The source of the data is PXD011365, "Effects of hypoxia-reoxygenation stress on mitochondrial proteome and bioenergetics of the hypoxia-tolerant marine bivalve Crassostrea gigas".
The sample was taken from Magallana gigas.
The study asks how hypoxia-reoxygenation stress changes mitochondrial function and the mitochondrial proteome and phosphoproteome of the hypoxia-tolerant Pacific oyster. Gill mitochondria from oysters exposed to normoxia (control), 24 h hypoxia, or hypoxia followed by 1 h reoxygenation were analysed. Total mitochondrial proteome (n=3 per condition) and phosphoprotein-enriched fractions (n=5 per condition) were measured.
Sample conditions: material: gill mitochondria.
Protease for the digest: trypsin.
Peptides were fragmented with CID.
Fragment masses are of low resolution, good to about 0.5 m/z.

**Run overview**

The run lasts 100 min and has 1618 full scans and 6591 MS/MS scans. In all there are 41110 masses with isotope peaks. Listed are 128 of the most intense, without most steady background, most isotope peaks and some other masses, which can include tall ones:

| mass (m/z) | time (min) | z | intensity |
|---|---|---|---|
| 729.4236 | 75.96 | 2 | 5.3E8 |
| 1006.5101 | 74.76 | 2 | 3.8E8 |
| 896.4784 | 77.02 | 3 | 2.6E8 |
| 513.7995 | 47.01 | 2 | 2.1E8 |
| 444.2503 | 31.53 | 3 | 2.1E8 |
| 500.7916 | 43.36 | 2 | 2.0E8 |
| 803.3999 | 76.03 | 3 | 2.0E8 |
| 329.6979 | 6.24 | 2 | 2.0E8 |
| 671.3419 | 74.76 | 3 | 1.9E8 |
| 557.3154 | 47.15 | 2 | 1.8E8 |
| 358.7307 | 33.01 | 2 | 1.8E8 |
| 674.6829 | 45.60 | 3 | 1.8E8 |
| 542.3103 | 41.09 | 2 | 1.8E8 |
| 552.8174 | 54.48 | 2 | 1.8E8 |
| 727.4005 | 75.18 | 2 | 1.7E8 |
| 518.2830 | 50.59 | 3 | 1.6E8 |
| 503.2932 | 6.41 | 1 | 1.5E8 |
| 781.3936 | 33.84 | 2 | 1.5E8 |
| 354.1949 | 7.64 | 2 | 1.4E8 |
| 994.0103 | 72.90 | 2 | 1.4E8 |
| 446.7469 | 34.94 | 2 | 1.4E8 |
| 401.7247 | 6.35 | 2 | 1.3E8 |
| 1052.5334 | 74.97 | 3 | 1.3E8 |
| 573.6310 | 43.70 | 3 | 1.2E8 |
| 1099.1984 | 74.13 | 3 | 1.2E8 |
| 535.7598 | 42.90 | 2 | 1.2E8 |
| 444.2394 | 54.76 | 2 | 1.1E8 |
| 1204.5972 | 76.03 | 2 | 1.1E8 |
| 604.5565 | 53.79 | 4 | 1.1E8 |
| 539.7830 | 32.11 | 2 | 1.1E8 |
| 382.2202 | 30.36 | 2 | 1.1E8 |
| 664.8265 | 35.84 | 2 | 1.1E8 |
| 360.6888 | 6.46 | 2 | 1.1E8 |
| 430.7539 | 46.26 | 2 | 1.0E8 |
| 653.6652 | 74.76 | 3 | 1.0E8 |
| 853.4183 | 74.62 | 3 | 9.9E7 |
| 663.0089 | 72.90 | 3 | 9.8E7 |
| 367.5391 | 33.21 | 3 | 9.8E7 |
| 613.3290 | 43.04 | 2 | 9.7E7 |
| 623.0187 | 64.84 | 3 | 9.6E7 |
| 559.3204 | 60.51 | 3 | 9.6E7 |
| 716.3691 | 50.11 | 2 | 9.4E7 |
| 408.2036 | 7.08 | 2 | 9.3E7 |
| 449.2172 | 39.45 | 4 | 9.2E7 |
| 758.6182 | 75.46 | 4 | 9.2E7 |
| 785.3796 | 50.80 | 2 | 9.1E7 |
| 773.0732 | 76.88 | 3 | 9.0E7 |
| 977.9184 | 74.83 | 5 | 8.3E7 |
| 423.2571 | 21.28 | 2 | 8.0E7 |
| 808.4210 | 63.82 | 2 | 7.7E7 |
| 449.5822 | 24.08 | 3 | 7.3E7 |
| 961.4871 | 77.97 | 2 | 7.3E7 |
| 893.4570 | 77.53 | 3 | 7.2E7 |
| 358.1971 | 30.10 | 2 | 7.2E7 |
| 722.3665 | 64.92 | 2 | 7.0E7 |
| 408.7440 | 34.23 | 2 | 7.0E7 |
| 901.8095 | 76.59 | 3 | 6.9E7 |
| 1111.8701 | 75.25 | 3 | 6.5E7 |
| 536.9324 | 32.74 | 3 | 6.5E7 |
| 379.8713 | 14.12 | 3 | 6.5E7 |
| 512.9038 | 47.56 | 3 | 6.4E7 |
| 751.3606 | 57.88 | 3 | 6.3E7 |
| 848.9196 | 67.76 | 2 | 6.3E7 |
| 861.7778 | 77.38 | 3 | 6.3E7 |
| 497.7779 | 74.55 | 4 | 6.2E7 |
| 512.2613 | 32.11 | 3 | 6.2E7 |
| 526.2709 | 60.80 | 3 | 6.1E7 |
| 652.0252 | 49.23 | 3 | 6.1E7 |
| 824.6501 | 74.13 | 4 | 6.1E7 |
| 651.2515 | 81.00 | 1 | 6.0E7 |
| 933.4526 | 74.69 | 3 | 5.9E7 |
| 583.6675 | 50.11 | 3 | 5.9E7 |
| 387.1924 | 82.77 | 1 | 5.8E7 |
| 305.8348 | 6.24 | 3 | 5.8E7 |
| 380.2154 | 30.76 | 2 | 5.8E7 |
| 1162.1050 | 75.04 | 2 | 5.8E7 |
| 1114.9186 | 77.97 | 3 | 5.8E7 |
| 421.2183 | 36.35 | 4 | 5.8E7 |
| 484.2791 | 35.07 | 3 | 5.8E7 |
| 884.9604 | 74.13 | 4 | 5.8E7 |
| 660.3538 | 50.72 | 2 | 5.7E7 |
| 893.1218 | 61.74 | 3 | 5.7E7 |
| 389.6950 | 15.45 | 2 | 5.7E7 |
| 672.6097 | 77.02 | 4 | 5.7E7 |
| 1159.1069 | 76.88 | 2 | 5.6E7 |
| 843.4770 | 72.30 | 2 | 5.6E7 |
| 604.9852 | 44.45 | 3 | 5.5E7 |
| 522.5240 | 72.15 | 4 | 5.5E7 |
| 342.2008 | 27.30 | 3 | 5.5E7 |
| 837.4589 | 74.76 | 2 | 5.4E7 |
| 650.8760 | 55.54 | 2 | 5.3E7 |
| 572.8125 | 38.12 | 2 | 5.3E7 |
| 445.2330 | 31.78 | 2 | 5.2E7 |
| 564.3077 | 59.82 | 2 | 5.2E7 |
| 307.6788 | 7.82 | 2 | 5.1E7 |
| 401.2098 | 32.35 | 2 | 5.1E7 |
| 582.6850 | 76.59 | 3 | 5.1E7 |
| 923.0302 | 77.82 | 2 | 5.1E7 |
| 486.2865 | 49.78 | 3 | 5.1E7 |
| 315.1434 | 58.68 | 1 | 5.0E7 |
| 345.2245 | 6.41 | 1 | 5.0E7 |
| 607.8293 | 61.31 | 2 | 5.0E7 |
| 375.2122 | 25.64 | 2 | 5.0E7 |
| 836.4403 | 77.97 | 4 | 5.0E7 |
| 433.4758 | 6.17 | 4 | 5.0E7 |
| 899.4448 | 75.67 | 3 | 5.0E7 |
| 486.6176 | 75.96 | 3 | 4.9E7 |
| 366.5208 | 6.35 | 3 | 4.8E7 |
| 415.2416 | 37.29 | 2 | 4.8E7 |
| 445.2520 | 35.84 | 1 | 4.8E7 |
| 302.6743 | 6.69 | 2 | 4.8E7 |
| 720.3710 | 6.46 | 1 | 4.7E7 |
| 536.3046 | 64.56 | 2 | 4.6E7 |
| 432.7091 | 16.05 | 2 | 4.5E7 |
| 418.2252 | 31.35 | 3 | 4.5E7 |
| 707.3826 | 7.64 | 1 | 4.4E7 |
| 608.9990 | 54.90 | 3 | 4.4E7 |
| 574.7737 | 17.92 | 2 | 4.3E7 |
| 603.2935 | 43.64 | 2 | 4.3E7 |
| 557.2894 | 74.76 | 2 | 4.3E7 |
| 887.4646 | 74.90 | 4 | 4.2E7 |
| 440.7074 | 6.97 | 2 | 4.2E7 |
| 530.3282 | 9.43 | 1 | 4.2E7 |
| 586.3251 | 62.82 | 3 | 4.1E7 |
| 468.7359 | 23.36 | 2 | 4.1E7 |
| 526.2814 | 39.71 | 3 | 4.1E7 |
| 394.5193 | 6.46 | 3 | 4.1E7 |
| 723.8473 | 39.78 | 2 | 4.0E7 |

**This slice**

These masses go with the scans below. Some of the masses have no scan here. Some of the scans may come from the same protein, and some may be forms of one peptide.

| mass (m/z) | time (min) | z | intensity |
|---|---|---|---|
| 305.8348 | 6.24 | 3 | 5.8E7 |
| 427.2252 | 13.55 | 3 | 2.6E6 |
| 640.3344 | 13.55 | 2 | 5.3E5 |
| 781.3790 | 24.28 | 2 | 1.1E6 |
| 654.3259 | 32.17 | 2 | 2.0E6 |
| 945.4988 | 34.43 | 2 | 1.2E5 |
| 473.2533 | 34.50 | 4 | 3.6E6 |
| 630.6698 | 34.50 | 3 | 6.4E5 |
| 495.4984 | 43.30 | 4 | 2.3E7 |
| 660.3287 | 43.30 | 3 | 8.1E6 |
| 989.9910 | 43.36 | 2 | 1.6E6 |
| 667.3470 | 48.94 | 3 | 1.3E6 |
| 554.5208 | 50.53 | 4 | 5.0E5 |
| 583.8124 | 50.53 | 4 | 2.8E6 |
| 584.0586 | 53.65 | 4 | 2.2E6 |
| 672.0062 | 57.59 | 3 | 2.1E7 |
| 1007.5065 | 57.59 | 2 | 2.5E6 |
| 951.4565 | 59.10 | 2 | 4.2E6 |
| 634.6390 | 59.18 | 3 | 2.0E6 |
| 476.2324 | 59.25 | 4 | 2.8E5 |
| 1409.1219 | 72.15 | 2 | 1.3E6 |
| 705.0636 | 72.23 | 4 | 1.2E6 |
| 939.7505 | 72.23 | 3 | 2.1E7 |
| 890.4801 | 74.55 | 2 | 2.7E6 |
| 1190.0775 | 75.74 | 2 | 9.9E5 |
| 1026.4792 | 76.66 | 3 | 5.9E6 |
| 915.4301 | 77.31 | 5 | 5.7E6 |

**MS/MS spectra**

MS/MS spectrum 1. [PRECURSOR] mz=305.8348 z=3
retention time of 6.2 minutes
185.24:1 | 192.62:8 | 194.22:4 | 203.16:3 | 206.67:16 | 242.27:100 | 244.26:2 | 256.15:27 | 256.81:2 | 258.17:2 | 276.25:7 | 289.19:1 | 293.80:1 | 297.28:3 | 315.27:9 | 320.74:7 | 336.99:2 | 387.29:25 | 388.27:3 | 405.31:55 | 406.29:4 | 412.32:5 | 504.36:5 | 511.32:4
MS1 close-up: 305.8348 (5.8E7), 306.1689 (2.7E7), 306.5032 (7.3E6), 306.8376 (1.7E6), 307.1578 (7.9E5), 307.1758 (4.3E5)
Peak assignments:
276.25 → y2 +EK
405.31 → y3 +E
203.16 → y3²⁺
504.36 → y4 +V
244.26 → b2 +SR
315.27 → b3 +A
412.32 → b4 +P
206.67 → b4²⁺
511.32 → b5 +V
256.15 → b5²⁺
320.74 → b6²⁺ +E
387.29 → y3-H2O
297.28 → b3-H2O
406.29 → y3+i
Proposed sequence: SRAPVEEK
Probability correct: 99%
Source protein: glutamate dehydrogenase [NAD(P)(+)] (CGI_10017227, K1QRQ2, Magallana gigas)

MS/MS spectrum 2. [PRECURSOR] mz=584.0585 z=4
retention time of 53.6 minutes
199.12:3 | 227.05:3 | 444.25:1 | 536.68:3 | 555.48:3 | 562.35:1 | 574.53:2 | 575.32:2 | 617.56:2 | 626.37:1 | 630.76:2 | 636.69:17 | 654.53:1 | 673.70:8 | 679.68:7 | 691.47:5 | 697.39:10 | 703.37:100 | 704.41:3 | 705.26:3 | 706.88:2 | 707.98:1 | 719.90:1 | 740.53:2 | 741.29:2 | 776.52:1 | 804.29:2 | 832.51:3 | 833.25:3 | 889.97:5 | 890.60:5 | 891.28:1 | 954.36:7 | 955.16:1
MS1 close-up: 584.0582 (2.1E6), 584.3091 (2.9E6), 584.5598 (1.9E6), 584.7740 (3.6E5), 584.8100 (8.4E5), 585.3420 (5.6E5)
Peak assignments:
705.26 → y12²⁺
804.29 → y14²⁺ +PT
832.51 → y15²⁺ +G
889.97 → y16²⁺ +N(+0.98)
617.56 → y17³⁺ +A
954.36 → y18²⁺ +G
636.69 → y18³⁺
679.68 → y19³⁺ +E
703.37 → y20³⁺ +A
227.05 → b2 +II
199.12 → a2
697.39 → y20-H2O³⁺ or y20-NH3³⁺
Proposed sequence: IIAEGAN(+0.98)GPTTMGADKIFLERK
Probability correct: 65%
Source protein: glutamate dehydrogenase [NAD(P)(+)] (CGI_10017227, K1QRQ2, Magallana gigas), if the peptide is right

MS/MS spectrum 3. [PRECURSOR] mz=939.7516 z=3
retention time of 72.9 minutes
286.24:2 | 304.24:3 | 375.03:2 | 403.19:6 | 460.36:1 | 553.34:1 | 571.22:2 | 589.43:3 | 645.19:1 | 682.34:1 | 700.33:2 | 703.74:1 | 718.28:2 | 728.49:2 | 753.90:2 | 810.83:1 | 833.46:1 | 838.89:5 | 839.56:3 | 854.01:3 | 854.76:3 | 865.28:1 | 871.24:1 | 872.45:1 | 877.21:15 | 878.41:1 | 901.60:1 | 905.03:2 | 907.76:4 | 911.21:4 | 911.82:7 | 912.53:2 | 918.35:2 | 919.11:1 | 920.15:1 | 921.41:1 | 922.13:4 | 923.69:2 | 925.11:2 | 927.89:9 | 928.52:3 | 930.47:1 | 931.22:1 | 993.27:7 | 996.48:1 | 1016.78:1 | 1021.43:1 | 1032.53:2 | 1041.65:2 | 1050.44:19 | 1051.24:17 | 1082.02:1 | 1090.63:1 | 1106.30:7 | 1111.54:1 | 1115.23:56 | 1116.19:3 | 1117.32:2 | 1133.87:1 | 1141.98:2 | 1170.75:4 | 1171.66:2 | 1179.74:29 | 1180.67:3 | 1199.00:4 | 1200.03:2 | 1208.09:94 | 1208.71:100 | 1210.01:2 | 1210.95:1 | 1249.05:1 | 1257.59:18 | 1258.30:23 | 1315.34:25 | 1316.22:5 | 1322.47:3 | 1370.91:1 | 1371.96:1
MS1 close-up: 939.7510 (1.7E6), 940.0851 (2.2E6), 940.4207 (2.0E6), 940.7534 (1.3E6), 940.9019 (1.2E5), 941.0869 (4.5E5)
Peak assignments:
753.90 → y12²⁺
854.01 → y14²⁺ +SL
993.27 → y16²⁺ +YD
1050.44 → y17²⁺ +D
1115.23 → y18²⁺ +E
1179.74 → y19²⁺ +E
1208.09 → y20²⁺ +G
1257.59 → y21²⁺ +V
838.89 → y21³⁺
1315.34 → y22²⁺ +D
877.21 → y22³⁺
304.24 → b3 +STD
403.19 → b4 +V
589.43 → b6 +GE
718.28 → b7 +E
1199.00 → y20-H2O²⁺
571.22 → b6-H2O
Proposed sequence: STDVGEEDYDSLTFSQTVDKFYDR
Probability correct: 99%
Source protein: glutamate dehydrogenase [NAD(P)(+)] (CGI_10017227, K1QRQ2, Magallana gigas)

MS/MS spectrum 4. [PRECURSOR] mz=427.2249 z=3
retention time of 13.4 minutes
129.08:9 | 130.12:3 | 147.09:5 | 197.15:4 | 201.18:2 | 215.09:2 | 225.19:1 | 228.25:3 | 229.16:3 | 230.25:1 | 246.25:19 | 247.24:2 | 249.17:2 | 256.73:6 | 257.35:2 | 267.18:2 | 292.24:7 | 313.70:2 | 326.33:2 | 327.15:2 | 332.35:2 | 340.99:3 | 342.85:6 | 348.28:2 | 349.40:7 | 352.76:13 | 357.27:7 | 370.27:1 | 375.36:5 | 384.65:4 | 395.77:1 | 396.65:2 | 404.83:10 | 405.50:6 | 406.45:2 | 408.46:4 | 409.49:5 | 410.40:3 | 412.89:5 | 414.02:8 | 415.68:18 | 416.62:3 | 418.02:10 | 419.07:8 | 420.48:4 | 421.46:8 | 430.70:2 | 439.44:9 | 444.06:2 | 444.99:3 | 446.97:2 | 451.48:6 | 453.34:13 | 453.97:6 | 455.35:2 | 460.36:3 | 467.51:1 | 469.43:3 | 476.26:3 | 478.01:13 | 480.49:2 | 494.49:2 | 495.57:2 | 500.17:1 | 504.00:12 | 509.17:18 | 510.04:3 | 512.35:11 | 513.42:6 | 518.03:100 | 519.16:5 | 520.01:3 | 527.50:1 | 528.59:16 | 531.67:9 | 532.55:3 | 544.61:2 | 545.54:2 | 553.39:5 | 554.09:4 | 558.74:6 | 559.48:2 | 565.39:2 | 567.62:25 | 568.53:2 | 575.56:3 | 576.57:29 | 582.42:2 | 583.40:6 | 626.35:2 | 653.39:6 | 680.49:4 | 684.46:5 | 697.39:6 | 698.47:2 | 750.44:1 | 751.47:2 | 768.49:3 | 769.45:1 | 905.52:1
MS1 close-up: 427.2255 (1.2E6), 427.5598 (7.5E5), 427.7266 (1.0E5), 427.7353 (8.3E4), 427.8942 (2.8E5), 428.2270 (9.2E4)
Peak assignments:
147.09 → y1 +K
246.25 → y2 +V
375.36 → y3 +E
512.35 → y4 +H
414.02 → y7²⁺ +ENA
478.01 → y8²⁺ +K
528.59 → y9²⁺ +T
352.76 → y9³⁺
326.33 → b3 +(-17.03)-QLT
768.49 → b7
453.34 → b8²⁺ +H
518.03 → b9²⁺ +E
567.62 → b10²⁺ +V
129.08 → y1-H2O
357.27 → y3-H2O
404.83 → y7-H2O²⁺
197.15 → a2
509.17 → b9-H2O²⁺ or b9-NH3²⁺
769.45 → b7+i
Proposed sequence: (-17.03)-QLTKENAHEVK
Probability correct: 99%
Source protein: glutamate dehydrogenase [NAD(P)(+)] (CGI_10017227, K1QRQ2, Magallana gigas)

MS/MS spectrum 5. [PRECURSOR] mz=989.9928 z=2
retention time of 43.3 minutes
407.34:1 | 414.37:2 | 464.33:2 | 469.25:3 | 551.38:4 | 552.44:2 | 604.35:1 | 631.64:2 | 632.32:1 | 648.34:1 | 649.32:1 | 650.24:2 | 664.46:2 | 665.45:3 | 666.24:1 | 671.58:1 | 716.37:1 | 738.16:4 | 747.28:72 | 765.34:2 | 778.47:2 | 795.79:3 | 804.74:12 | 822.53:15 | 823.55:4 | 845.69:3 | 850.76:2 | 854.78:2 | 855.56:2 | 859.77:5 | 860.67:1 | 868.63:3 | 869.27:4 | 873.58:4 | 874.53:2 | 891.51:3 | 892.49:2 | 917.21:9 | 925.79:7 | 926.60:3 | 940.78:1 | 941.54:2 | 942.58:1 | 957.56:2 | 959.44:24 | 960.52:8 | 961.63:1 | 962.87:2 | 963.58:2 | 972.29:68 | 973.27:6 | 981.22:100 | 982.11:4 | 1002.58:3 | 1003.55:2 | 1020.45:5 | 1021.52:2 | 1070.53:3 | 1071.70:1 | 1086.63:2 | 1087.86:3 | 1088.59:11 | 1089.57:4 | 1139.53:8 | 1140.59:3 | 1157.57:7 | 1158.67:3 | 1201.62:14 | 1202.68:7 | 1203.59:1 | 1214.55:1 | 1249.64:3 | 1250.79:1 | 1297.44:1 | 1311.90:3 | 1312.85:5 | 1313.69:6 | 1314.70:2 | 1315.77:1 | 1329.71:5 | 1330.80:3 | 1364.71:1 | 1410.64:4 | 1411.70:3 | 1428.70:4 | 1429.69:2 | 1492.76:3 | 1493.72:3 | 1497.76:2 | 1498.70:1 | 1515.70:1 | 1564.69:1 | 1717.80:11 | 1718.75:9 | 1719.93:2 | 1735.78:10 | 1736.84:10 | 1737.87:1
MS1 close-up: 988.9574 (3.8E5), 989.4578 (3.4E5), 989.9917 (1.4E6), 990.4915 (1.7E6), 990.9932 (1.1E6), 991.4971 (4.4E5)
Peak assignments:
551.38 → y5
664.46 → y6 +I
765.34 → y7 +T
822.53 → y8 +G
959.44 → y9 +H
1088.59 → y10 +E
1201.62 → y11 +L
1329.71 → y12 +K
665.45 → y12²⁺
1492.76 → y13 +Y
747.28 → y13²⁺
804.74 → y14²⁺ +D
1736.84 → y15 +E
650.24 → b5
891.51 → b7 +KL
1020.45 → b8 +E
1157.57 → b9 +H
1214.55 → b10 +G
1428.70 → b12 +TI
1515.70 → b13 +S
1735.78 → b15 +GY
1070.53 → y10-H2O
469.25 → b4-H2O
1002.58 → b8-H2O
1139.53 → b9-H2O
1410.64 → b12-H2O
1497.76 → b13-H2O
1717.80 → b15-H2O
981.22 → precursor-H2O²⁺
552.44 → y5+i
823.55 → y8+i
892.49 → b7+i
960.52 → y9+i
1021.52 → b8+i
1071.70 → y10-H2O+i
1089.57 → y10+i
1158.67 → b9+i
1202.68 → y11+i
1330.80 → y12+i
1429.69 → b12+i
1493.72 → y13+i
1737.87 → y15+i
Proposed sequence: ELEDYKLEHGTISGYPK
Probability correct: 99%
Source protein: glutamate dehydrogenase [NAD(P)(+)] (CGI_10017227, K1QRQ2, Magallana gigas)

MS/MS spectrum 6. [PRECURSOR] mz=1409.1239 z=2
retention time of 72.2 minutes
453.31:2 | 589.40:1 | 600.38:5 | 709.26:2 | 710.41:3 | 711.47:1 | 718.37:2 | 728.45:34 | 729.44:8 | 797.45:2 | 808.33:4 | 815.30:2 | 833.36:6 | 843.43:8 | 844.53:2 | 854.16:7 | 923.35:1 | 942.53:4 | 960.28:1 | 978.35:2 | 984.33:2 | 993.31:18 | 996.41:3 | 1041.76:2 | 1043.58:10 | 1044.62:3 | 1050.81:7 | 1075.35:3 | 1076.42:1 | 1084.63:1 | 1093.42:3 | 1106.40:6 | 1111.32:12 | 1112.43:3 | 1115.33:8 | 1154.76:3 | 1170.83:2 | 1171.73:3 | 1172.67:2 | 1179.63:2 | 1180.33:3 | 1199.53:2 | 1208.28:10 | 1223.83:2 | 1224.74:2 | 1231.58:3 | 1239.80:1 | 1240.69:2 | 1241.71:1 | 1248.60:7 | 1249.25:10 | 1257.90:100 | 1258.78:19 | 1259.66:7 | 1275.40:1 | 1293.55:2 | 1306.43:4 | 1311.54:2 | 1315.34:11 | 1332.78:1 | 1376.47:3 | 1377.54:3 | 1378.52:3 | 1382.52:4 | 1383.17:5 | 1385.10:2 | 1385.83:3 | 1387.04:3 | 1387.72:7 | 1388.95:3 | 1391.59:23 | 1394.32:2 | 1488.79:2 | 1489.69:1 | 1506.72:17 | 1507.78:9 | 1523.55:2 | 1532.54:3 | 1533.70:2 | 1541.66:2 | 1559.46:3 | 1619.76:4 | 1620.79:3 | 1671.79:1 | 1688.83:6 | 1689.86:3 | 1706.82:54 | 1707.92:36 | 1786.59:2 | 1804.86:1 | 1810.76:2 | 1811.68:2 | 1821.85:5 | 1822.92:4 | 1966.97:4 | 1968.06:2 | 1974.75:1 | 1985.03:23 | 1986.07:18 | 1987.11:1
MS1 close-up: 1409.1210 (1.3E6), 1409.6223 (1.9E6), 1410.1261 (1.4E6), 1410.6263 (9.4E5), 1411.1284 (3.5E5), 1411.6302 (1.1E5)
The same neutral mass as scan 3, in a different charge state. The peaks in common include that scan's y14²⁺, y16²⁺, y20²⁺, y21²⁺ and y22²⁺.
Peak assignments:
453.31 → y3 +YDR
600.38 → y4 +F
728.45 → y5 +K
843.43 → y6 +D
942.53 → y7 +V
1043.58 → y8 +T
1171.73 → y9 +Q
1506.72 → y12 +TFS
1619.76 → y13 +L
1706.82 → y14 +S
854.16 → y14²⁺
1821.85 → y15 +D
1985.03 → y16 +Y
993.31 → y16²⁺
1208.28 → y20²⁺
1257.90 → y21²⁺ +V
1315.34 → y22²⁺ +D
833.36 → b8
996.41 → b9 +Y
1111.32 → b10 +D
1311.54 → b12 +SL
710.41 → y5-H2O
1387.72 → y11-H2O
1488.79 → y12-H2O
1688.83 → y14-H2O
1966.97 → y16-H2O
1248.60 → y21-H2O²⁺
815.30 → b8-H2O
1093.42 → b10-H2O
1180.33 → b11-H2O
729.44 → y5+i
844.53 → y6+i
1044.62 → y8+i
1112.43 → b10+i
1172.67 → y9+i
1507.78 → y12+i
1620.79 → y13+i
1707.92 → y14+i
1822.92 → y15+i
1968.06 → y16-H2O+i
1986.07 → y16+i
Proposed sequence: STDVGEEDYDSLTFSQTVDKFYDR
Probability correct: 99%
Source protein: glutamate dehydrogenase [NAD(P)(+)] (CGI_10017227, K1QRQ2, Magallana gigas)

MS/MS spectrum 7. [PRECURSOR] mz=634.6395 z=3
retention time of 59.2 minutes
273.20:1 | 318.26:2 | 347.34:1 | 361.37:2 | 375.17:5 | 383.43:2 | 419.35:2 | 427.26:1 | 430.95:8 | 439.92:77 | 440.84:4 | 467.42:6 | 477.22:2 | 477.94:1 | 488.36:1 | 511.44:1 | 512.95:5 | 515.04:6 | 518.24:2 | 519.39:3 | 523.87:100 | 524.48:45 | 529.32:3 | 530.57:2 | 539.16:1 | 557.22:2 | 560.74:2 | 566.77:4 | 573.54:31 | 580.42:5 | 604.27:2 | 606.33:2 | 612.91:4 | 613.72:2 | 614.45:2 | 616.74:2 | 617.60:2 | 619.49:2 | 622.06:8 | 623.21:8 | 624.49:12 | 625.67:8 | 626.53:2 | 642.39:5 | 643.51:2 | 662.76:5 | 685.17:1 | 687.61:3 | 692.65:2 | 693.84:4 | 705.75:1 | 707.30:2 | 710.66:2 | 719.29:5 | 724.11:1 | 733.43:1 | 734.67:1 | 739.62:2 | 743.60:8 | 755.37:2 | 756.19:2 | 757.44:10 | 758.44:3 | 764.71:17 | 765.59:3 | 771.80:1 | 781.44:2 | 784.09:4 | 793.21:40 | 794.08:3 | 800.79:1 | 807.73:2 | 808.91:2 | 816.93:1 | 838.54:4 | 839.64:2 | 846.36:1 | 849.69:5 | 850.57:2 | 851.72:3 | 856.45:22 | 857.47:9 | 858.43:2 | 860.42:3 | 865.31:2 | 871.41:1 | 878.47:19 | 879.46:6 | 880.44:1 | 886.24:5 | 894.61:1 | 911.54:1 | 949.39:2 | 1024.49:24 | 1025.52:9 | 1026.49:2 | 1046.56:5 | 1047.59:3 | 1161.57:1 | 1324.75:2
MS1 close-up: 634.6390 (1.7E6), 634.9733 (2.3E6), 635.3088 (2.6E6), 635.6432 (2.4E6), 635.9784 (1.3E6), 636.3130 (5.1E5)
Peak assignments:
519.39 → y5
781.44 → y7 +DM(+15.99)
878.47 → y8 +P
439.92 → y8²⁺
949.39 → y9 +A
1046.56 → y10 +P
523.87 → y10²⁺
573.54 → y11²⁺ +V
764.71 → y15²⁺
793.21 → y16²⁺ +G
318.26 → b3 +GFI
375.17 → b4 +G
529.32 → b6 +PG
642.39 → b7 +I
757.44 → b8 +D
856.45 → b9 +V
1024.49 → b11 +PA
512.95 → b11²⁺
860.42 → y8-H2O
430.95 → y8-H2O²⁺
624.49 → b7-H2O
643.51 → b7+i
758.44 → b8+i
857.47 → b9+i
879.46 → y8+i
1025.52 → b11+i
1047.59 → y10+i
Proposed sequence: GFIGPGIDVPAPDM(+15.99)GTGER
Probability correct: 99%
Source protein: glutamate dehydrogenase [NAD(P)(+)] (CGI_10017227, K1QRQ2, Magallana gigas)

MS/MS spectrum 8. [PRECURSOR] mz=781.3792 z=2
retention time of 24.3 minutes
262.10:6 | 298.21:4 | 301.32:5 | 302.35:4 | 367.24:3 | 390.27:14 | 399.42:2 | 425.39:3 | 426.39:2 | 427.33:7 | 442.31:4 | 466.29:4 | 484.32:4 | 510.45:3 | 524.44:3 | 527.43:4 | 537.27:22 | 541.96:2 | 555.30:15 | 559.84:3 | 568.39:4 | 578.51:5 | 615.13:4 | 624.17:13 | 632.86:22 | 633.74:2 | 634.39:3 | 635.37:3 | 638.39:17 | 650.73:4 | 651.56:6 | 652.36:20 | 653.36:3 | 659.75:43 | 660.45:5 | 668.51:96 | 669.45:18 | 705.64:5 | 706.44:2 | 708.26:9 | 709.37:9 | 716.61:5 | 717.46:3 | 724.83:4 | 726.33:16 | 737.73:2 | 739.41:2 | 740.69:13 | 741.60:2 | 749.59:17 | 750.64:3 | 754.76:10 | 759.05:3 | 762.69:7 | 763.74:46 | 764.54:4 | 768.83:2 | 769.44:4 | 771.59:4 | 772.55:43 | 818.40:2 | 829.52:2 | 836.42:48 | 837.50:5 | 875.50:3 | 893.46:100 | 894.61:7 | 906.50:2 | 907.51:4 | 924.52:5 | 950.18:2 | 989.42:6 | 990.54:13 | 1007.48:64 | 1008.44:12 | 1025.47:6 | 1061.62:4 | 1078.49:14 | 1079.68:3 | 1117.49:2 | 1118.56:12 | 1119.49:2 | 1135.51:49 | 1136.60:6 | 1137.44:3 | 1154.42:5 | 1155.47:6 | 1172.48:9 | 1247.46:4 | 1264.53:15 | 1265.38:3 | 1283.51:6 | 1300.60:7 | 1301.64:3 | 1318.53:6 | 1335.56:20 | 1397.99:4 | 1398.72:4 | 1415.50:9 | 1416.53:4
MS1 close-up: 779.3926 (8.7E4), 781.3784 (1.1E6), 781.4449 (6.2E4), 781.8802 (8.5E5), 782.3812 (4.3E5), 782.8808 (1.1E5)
Peak assignments:
262.10 → y2 +DK
390.27 → y4 +GA
537.27 → y5 +M(+15.99)
638.39 → y6 +T
739.41 → y7 +T
836.42 → y8 +P
893.46 → y9 +G
1007.48 → y10 +N
1078.49 → y11 +A
1135.51 → y12 +G
1264.53 → y13 +E
632.86 → y13²⁺
1335.56 → y14 +A
668.51 → y14²⁺
724.83 → y15²⁺ +I
298.21 → b3 +IIA
427.33 → b4 +E
484.32 → b5 +G
555.30 → b6 +A
726.33 → b8 +NG
924.52 → b10 +PT
1025.47 → b11 +T
1172.48 → b12 +M(+15.99)
1300.60 → b14 +GA
818.40 → y8-H2O
875.50 → y9-H2O
989.42 → y10-H2O
990.54 → y10-NH3
1117.49 → y12-H2O
1118.56 → y12-NH3
466.29 → b5-H2O
652.36 → b7-NH3
709.37 → b8-NH3
906.50 → b10-H2O
907.51 → b10-NH3
1155.47 → b12-NH3
1398.72 → b15-NH3
527.43 → a6
772.55 → precursor-H2O²⁺
653.36 → b7-NH3+i
837.50 → y8+i
894.61 → y9+i
1008.44 → y10+i
1079.68 → y11+i
1119.49 → y12-NH3+i
1136.60 → y12+i
1265.38 → y13+i
1301.64 → b14+i
Proposed sequence: IIAEGANGPTTM(+15.99)GADK
Probability correct: 99%
Source protein: glutamate dehydrogenase [NAD(P)(+)] (CGI_10017227, K1QRQ2, Magallana gigas)

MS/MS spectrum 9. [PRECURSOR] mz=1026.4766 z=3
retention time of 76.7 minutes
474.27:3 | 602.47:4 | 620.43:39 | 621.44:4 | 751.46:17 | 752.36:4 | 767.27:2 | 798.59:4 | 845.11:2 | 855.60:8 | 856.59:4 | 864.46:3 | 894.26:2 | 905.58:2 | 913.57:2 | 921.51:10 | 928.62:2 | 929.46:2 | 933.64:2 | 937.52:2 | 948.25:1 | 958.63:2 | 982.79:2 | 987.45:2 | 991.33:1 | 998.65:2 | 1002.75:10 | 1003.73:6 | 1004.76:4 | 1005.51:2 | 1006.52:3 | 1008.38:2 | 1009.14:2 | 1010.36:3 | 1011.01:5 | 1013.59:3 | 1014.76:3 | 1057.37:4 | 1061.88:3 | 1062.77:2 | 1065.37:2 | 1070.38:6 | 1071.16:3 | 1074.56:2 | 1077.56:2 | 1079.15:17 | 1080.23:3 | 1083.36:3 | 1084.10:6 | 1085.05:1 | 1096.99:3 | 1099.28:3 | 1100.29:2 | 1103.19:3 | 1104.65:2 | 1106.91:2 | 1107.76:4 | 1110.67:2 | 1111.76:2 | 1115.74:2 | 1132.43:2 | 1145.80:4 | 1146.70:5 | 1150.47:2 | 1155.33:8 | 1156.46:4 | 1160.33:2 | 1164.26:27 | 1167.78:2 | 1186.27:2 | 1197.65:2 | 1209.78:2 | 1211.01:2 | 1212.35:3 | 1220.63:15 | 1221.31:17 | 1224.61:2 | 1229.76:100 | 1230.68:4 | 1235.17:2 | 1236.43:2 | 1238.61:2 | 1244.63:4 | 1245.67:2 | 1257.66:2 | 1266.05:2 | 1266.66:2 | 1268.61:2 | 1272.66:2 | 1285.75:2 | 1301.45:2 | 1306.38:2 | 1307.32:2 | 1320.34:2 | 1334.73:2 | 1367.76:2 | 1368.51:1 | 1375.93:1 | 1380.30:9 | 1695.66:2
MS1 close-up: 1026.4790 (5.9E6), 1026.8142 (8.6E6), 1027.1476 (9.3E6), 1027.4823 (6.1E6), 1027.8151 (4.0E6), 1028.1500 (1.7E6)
Peak assignments:
620.43 → y6
751.46 → y7 +M
864.46 → y8 +L
921.51 → y9 +G
905.58 → b16²⁺
1079.15 → b19²⁺ +SM(+15.99)I
1107.76 → b20²⁺ +G
1164.26 → b21²⁺ +L
1229.76 → b22²⁺ +M
1380.30 → b25²⁺ +PGF
602.47 → y6-H2O
1220.63 → b22-H2O²⁺
621.44 → y6+i
752.36 → y7+i
Proposed sequence: GVFHGIENFINEASYMSM(+15.99)IGLMPGFGDK
Probability correct: 70%
Alternative assignments: GVFHGIENFINEASYM(+15.99)SMIGLMPGFGDK (20%)
The doubt is over which residue is modified.
Source protein: glutamate dehydrogenase [NAD(P)(+)] (CGI_10017227, K1QRQ2, Magallana gigas)

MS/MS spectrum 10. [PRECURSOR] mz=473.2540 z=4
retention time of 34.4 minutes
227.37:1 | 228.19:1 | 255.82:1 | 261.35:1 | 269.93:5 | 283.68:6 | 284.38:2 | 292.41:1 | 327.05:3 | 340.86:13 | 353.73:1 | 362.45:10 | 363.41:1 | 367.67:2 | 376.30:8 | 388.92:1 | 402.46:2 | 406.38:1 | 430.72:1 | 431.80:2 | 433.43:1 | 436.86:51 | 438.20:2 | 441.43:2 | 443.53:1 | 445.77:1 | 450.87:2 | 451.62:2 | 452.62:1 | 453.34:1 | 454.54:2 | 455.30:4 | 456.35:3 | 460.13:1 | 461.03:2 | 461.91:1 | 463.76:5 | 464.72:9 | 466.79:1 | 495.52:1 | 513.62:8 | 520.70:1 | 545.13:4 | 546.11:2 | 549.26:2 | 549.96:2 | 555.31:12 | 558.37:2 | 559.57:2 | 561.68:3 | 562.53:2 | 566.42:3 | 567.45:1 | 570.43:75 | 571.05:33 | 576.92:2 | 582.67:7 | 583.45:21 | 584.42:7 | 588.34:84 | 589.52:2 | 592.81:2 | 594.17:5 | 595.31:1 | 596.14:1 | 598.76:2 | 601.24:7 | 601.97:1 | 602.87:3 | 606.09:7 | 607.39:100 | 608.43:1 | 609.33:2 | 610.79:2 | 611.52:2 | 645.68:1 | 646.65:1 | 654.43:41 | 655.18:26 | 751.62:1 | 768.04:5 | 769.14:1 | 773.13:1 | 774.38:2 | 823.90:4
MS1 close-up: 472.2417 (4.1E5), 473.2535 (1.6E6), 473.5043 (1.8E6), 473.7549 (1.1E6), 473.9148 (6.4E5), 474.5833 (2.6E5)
Peak assignments:
570.43 → y9²⁺
606.09 → y10²⁺ +A
654.43 → y11²⁺ +P
436.86 → y11³⁺
768.04 → y13²⁺ +IN
588.34 → y15³⁺ +VK
607.39 → y16³⁺ +G
583.45 → b6
340.86 → b7²⁺ +P
376.30 → b8²⁺ +A
558.37 → b11²⁺ +NYS
566.42 → b6-NH3
555.31 → a6 or y14³⁺
567.45 → b6-NH3+i
584.42 → b6+i
Proposed sequence: AGVKINPANYSEKELEK
Probability correct: 99%
Source protein: glutamate dehydrogenase [NAD(P)(+)] (CGI_10017227, K1QRQ2, Magallana gigas)

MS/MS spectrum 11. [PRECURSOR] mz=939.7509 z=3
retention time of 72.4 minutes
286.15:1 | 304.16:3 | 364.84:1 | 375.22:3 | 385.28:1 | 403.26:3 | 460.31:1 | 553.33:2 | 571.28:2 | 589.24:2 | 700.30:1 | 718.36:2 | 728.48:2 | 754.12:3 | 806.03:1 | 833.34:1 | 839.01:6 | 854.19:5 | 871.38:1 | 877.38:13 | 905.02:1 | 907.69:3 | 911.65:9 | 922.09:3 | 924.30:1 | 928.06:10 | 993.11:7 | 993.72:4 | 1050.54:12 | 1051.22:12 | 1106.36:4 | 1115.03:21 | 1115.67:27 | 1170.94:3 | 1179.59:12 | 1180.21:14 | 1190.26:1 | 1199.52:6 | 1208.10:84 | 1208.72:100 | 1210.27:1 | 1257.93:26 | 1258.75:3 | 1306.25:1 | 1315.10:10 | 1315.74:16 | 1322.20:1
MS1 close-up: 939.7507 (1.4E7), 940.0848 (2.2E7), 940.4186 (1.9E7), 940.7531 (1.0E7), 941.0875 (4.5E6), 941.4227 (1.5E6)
Same precursor as scan 3. Recurring here: scan 3's y17²⁺, y18²⁺, y19²⁺, y20²⁺, y21²⁺, y21³⁺, y22²⁺ and y22³⁺.
Peak assignments:
728.48 → y5
754.12 → y12²⁺
854.19 → y14²⁺ +SL
911.65 → y15²⁺ +D
993.11 → y16²⁺ +Y
1050.54 → y17²⁺ +D
1115.03 → y18²⁺ +E
1179.59 → y19²⁺ +E
1208.10 → y20²⁺ +G
1257.93 → y21²⁺ +V
839.01 → y21³⁺
1315.10 → y22²⁺ +D
877.38 → y22³⁺
304.16 → b3 +STD
403.26 → b4 +V
460.31 → b5 +G
589.24 → b6 +E
718.36 → b7 +E
375.22 → a4
Proposed sequence: STDVGEEDYDSLTFSQTVDKFYDR
Probability correct: 99%
Source protein: glutamate dehydrogenase [NAD(P)(+)] (CGI_10017227, K1QRQ2, Magallana gigas)

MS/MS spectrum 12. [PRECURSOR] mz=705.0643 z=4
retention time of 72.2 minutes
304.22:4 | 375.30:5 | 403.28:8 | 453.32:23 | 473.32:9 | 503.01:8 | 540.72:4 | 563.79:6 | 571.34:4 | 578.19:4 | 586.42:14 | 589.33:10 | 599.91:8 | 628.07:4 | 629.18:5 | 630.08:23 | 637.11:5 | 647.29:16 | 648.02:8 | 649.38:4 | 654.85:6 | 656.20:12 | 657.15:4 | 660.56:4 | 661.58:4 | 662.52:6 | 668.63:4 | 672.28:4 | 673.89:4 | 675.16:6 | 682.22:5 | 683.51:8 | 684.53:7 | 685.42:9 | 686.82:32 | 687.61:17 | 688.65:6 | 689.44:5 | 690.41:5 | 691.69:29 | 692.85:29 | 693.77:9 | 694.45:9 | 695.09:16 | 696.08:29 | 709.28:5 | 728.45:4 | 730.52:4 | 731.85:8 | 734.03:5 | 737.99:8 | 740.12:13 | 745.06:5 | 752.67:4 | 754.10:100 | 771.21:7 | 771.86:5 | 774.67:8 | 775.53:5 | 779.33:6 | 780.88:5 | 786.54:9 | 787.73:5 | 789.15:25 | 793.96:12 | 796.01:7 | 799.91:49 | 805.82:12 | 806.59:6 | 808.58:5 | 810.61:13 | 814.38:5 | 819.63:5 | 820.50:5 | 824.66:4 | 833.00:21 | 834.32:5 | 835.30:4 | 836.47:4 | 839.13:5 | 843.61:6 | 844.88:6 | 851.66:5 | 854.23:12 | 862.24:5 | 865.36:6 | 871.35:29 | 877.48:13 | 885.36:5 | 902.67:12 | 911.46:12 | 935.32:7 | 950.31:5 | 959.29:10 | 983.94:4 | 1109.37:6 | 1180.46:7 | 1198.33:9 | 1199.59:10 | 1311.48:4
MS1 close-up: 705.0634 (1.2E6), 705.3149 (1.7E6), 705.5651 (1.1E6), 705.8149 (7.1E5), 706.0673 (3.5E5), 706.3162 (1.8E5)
The same neutral mass as scan 11, at another charge and at about the same time. Recurring here: that scan's b3, b4, b6, y5, y12²⁺, y14²⁺, y15²⁺ and y22³⁺.
Peak assignments:
453.32 → y3 +YDR
728.45 → y5 +KF
843.61 → y6 +D
586.42 → y9²⁺ +QTV
630.08 → y10²⁺ +S
754.10 → y12²⁺ +TF
810.61 → y13²⁺ +L
854.23 → y14²⁺ +S
911.46 → y15²⁺ +D
805.82 → y20³⁺
877.48 → y22³⁺ +DV
304.22 → b3 +STD
403.28 → b4 +V
589.33 → b6 +GE
1198.33 → b11
1311.48 → b12 +L
656.20 → b12²⁺
902.67 → y15-H2O²⁺
799.91 → y20-H2O³⁺
571.34 → b6-H2O
1180.46 → b11-H2O
647.29 → b12-H2O²⁺
Proposed sequence: STDVGEEDYDSLTFSQTVDKFYDR
Probability correct: 99%
Source protein: glutamate dehydrogenase [NAD(P)(+)] (CGI_10017227, K1QRQ2, Magallana gigas)

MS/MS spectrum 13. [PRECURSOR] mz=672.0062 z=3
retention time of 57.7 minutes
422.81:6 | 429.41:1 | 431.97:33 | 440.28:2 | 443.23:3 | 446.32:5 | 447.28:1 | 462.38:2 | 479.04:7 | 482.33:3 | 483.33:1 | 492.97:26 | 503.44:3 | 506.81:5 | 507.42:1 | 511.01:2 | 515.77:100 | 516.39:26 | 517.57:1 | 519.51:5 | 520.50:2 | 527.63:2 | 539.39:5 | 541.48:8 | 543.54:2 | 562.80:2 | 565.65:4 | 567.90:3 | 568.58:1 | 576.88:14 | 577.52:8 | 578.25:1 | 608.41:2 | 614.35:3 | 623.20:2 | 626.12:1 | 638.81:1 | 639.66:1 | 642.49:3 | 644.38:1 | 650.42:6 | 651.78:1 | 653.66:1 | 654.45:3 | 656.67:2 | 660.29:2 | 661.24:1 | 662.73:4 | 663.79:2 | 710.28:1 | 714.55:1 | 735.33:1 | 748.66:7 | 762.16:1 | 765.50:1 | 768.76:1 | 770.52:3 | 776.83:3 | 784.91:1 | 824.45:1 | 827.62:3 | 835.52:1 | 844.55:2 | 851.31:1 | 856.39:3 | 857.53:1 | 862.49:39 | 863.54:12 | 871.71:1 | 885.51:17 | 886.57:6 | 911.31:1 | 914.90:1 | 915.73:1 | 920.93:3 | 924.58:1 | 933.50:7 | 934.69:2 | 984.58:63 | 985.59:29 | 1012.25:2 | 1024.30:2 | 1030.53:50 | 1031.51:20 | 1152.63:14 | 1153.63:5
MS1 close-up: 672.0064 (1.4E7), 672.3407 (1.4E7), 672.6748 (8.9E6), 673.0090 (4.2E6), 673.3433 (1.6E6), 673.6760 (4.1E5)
Peak assignments:
462.38 → y4
650.42 → y6 +MG
862.49 → y8 +PD
431.97 → y8²⁺
933.50 → y9 +A
1030.53 → y10 +P
515.77 → y10²⁺
446.32 → b4
503.44 → b5 +G
770.52 → b8 +PGI
885.51 → b9 +D
984.58 → b10 +V
492.97 → b10²⁺
541.48 → b11²⁺ +P
1152.63 → b12 +A
576.88 → b12²⁺
748.66 → b15²⁺ +PDM
827.62 → b17²⁺ +GT
506.81 → y10-H2O²⁺
567.90 → b12-H2O²⁺
447.28 → b4+i
863.54 → y8+i
886.57 → b9+i
934.69 → y9+i
985.59 → b10+i
1031.51 → y10+i
1153.63 → b12+i
Proposed sequence: KGFIGPGIDVPAPDMGTGER
Probability correct: 99%
Source protein: glutamate dehydrogenase [NAD(P)(+)] (CGI_10017227, K1QRQ2, Magallana gigas)

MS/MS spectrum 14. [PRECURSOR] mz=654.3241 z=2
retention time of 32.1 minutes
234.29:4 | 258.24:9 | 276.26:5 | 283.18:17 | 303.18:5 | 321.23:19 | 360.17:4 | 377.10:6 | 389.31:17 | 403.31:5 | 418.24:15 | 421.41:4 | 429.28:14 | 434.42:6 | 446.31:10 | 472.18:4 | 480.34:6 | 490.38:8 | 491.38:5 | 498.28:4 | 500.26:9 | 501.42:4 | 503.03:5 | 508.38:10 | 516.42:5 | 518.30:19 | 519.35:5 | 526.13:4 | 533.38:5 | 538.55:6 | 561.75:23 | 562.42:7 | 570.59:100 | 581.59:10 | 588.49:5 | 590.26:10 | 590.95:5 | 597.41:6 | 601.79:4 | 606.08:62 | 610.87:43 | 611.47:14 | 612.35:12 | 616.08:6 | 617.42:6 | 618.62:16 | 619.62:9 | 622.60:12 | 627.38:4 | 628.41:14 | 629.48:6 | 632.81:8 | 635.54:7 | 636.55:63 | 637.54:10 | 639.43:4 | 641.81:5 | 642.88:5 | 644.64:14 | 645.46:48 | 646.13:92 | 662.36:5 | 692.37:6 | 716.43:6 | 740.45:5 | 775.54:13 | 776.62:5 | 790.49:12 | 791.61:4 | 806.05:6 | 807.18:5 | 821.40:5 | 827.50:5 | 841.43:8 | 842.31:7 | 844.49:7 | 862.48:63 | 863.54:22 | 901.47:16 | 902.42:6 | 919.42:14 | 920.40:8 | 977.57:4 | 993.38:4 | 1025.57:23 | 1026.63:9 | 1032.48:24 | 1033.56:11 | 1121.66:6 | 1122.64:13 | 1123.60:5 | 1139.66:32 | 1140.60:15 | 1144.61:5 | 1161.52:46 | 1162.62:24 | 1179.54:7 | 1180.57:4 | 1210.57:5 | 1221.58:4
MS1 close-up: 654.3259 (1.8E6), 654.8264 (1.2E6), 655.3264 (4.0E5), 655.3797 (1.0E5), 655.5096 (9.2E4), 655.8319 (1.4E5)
Peak assignments:
276.26 → y2 +EK
389.31 → y3 +L
518.30 → y4 +E
775.54 → y6 +EK
862.48 → y7 +S
1025.57 → y8 +Y
1139.66 → y9 +N
570.59 → y9²⁺
1210.57 → y10 +A
606.08 → y10²⁺
283.18 → b3 +PAN
446.31 → b4 +Y
533.38 → b5 +S
662.36 → b6 +E
790.49 → b7 +K
919.42 → b8 +E
1032.48 → b9 +L
1161.52 → b10 +E
258.24 → y2-H2O
500.26 → y4-H2O
628.41 → y5-H2O
844.49 → y7-H2O
1121.66 → y9-H2O
429.28 → b4-NH3
901.47 → b8-H2O
1144.61 → b10-NH3
418.24 → a4
645.46 → precursor-H2O²⁺
519.35 → y4+i
629.48 → y5-H2O+i
776.62 → y6+i
791.61 → b7+i
863.54 → y7+i
920.40 → b8+i
1026.63 → y8+i
1033.56 → b9+i
1140.60 → y9+i
1162.62 → b10+i
Proposed sequence: PANYSEKELEK
Probability correct: 99%
Source protein: glutamate dehydrogenase [NAD(P)(+)] (CGI_10017227, K1QRQ2, Magallana gigas)

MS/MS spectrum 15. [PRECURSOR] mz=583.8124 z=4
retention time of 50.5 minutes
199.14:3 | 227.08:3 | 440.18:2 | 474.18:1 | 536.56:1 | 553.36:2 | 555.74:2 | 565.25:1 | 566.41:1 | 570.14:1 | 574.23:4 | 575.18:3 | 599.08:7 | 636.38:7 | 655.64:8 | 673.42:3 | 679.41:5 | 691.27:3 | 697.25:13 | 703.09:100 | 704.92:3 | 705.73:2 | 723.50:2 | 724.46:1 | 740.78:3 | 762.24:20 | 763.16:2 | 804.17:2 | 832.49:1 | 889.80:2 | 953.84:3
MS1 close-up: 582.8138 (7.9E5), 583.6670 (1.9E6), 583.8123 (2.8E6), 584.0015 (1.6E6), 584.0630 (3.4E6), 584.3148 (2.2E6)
Peak assignments:
704.92 → y12²⁺
889.80 → y16²⁺
953.84 → y18²⁺ +GA
703.09 → y20³⁺ +AE
227.08 → b2 +II
691.27 → b15-H2O²⁺
199.14 → a2
Proposed sequence: IIAEGANGPTTMGADKIFLERK
Probability correct: 90%
Source protein: glutamate dehydrogenase [NAD(P)(+)] (CGI_10017227, K1QRQ2, Magallana gigas)

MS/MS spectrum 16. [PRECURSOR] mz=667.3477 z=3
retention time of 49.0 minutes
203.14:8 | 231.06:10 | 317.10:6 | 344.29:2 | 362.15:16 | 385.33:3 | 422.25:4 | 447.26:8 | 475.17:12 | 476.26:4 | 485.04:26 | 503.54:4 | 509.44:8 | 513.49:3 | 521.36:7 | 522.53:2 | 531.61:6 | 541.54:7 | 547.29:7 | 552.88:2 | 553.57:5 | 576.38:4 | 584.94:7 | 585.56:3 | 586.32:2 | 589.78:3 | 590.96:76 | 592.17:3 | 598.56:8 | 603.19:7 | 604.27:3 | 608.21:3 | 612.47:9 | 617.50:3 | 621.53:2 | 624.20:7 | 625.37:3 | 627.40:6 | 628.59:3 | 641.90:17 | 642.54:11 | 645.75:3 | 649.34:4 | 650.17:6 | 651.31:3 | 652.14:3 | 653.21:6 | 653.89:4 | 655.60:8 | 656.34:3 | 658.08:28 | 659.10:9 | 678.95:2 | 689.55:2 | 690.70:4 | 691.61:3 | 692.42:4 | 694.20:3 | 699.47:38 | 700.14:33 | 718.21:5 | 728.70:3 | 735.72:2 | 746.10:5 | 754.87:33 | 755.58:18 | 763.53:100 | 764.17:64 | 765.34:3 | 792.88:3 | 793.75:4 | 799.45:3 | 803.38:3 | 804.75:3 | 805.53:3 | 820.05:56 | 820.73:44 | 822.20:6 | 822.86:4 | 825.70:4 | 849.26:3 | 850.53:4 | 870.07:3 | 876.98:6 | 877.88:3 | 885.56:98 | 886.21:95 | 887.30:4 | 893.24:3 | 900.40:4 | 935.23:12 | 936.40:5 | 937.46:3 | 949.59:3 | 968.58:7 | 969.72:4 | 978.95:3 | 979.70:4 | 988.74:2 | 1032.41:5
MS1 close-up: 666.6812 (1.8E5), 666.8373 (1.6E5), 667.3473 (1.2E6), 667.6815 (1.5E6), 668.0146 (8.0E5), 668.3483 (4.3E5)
Peak assignments:
968.58 → y9
485.04 → y9²⁺
598.56 → y11²⁺ +NI
641.90 → y12²⁺ +S
699.47 → y13²⁺ +D
763.53 → y14²⁺ +Q
509.44 → y14³⁺
820.05 → y15²⁺ +I
885.56 → y16²⁺ +M
590.96 → y16³⁺
935.23 → y17²⁺ +V
231.06 → b2 +MV
362.15 → b3 +M
475.17 → b4 +I
603.19 → b5 +Q
718.21 → b6 +D
1032.41 → b9 +SNI
476.26 → b4+i
604.27 → b5+i
969.72 → y9+i
Proposed sequence: MVMIQDSNIPSAAEKPLR
Probability correct: 99%
Source protein: Far upstream element-binding protein 3 (CGI_10021712, K1RKC1, Magallana gigas)

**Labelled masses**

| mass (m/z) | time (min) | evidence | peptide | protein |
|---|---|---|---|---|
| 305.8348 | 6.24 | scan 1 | SRAPVEEK | glutamate dehydrogenase [NAD(P)(+)] (K1QRQ2) |
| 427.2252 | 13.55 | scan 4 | (-17.03)-QLTKENAHEVK | glutamate dehydrogenase [NAD(P)(+)] (K1QRQ2) |
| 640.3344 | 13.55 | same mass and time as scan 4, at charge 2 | (-17.03)-QLTKENAHEVK | glutamate dehydrogenase [NAD(P)(+)] (K1QRQ2) |
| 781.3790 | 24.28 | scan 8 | IIAEGANGPTTM(+15.99)GADK | glutamate dehydrogenase [NAD(P)(+)] (K1QRQ2) |
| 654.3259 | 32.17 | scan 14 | PANYSEKELEK | glutamate dehydrogenase [NAD(P)(+)] (K1QRQ2) |
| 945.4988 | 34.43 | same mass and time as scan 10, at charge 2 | AGVKINPANYSEKELEK | glutamate dehydrogenase [NAD(P)(+)] (K1QRQ2) |
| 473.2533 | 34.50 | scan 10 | AGVKINPANYSEKELEK | glutamate dehydrogenase [NAD(P)(+)] (K1QRQ2) |
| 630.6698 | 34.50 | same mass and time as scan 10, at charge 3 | AGVKINPANYSEKELEK | glutamate dehydrogenase [NAD(P)(+)] (K1QRQ2) |
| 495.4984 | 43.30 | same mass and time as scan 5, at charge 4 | ELEDYKLEHGTISGYPK | glutamate dehydrogenase [NAD(P)(+)] (K1QRQ2) |
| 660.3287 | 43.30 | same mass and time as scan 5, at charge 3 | ELEDYKLEHGTISGYPK | glutamate dehydrogenase [NAD(P)(+)] (K1QRQ2) |
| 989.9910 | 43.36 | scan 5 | ELEDYKLEHGTISGYPK | glutamate dehydrogenase [NAD(P)(+)] (K1QRQ2) |
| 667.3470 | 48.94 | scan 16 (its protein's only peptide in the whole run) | MVMIQDSNIPSAAEKPLR | Far upstream element-binding protein 3 (K1RKC1) (rests on one peptide) |
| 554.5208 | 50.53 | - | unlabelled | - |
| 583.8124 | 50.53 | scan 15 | IIAEGANGPTTMGADKIFLERK | glutamate dehydrogenase [NAD(P)(+)] (K1QRQ2) |
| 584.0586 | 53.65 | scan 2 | IIAEGAN(+0.98)GPTTMGADKIFLERK (uncertain) | glutamate dehydrogenase [NAD(P)(+)] (K1QRQ2), if the peptide is right |
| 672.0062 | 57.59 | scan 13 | KGFIGPGIDVPAPDMGTGER | glutamate dehydrogenase [NAD(P)(+)] (K1QRQ2) |
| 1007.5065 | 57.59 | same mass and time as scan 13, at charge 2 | KGFIGPGIDVPAPDMGTGER | glutamate dehydrogenase [NAD(P)(+)] (K1QRQ2) |
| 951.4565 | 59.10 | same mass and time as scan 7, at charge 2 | GFIGPGIDVPAPDM(+15.99)GTGER | glutamate dehydrogenase [NAD(P)(+)] (K1QRQ2) |
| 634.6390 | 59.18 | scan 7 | GFIGPGIDVPAPDM(+15.99)GTGER | glutamate dehydrogenase [NAD(P)(+)] (K1QRQ2) |
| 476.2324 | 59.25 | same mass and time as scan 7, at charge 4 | GFIGPGIDVPAPDM(+15.99)GTGER | glutamate dehydrogenase [NAD(P)(+)] (K1QRQ2) |
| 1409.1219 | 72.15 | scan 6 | STDVGEEDYDSLTFSQTVDKFYDR | glutamate dehydrogenase [NAD(P)(+)] (K1QRQ2) |
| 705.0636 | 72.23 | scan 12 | STDVGEEDYDSLTFSQTVDKFYDR | glutamate dehydrogenase [NAD(P)(+)] (K1QRQ2) |
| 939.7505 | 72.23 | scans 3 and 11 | STDVGEEDYDSLTFSQTVDKFYDR | glutamate dehydrogenase [NAD(P)(+)] (K1QRQ2) |
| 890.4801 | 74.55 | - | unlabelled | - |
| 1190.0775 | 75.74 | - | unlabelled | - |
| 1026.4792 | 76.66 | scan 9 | GVFHGIENFINEASYMSM(+15.99)IGLMPGFGDK (site uncertain) | glutamate dehydrogenase [NAD(P)(+)] (K1QRQ2) |
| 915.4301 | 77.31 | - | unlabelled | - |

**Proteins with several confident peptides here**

- Scans 1, 3, 4, 5, 6, 7, 8, 9, 10, 11, 12, 13, 14 and 15: 11 peptides of glutamate dehydrogenase [NAD(P)(+)] (CGI_10017227, K1QRQ2, Magallana gigas). These scans cover residues 36-59, 74-81, 167-183, 195-214, 258-285, 330-346, 370-380 and 383-404 of its 542 residues. Scan 2 may belong here too.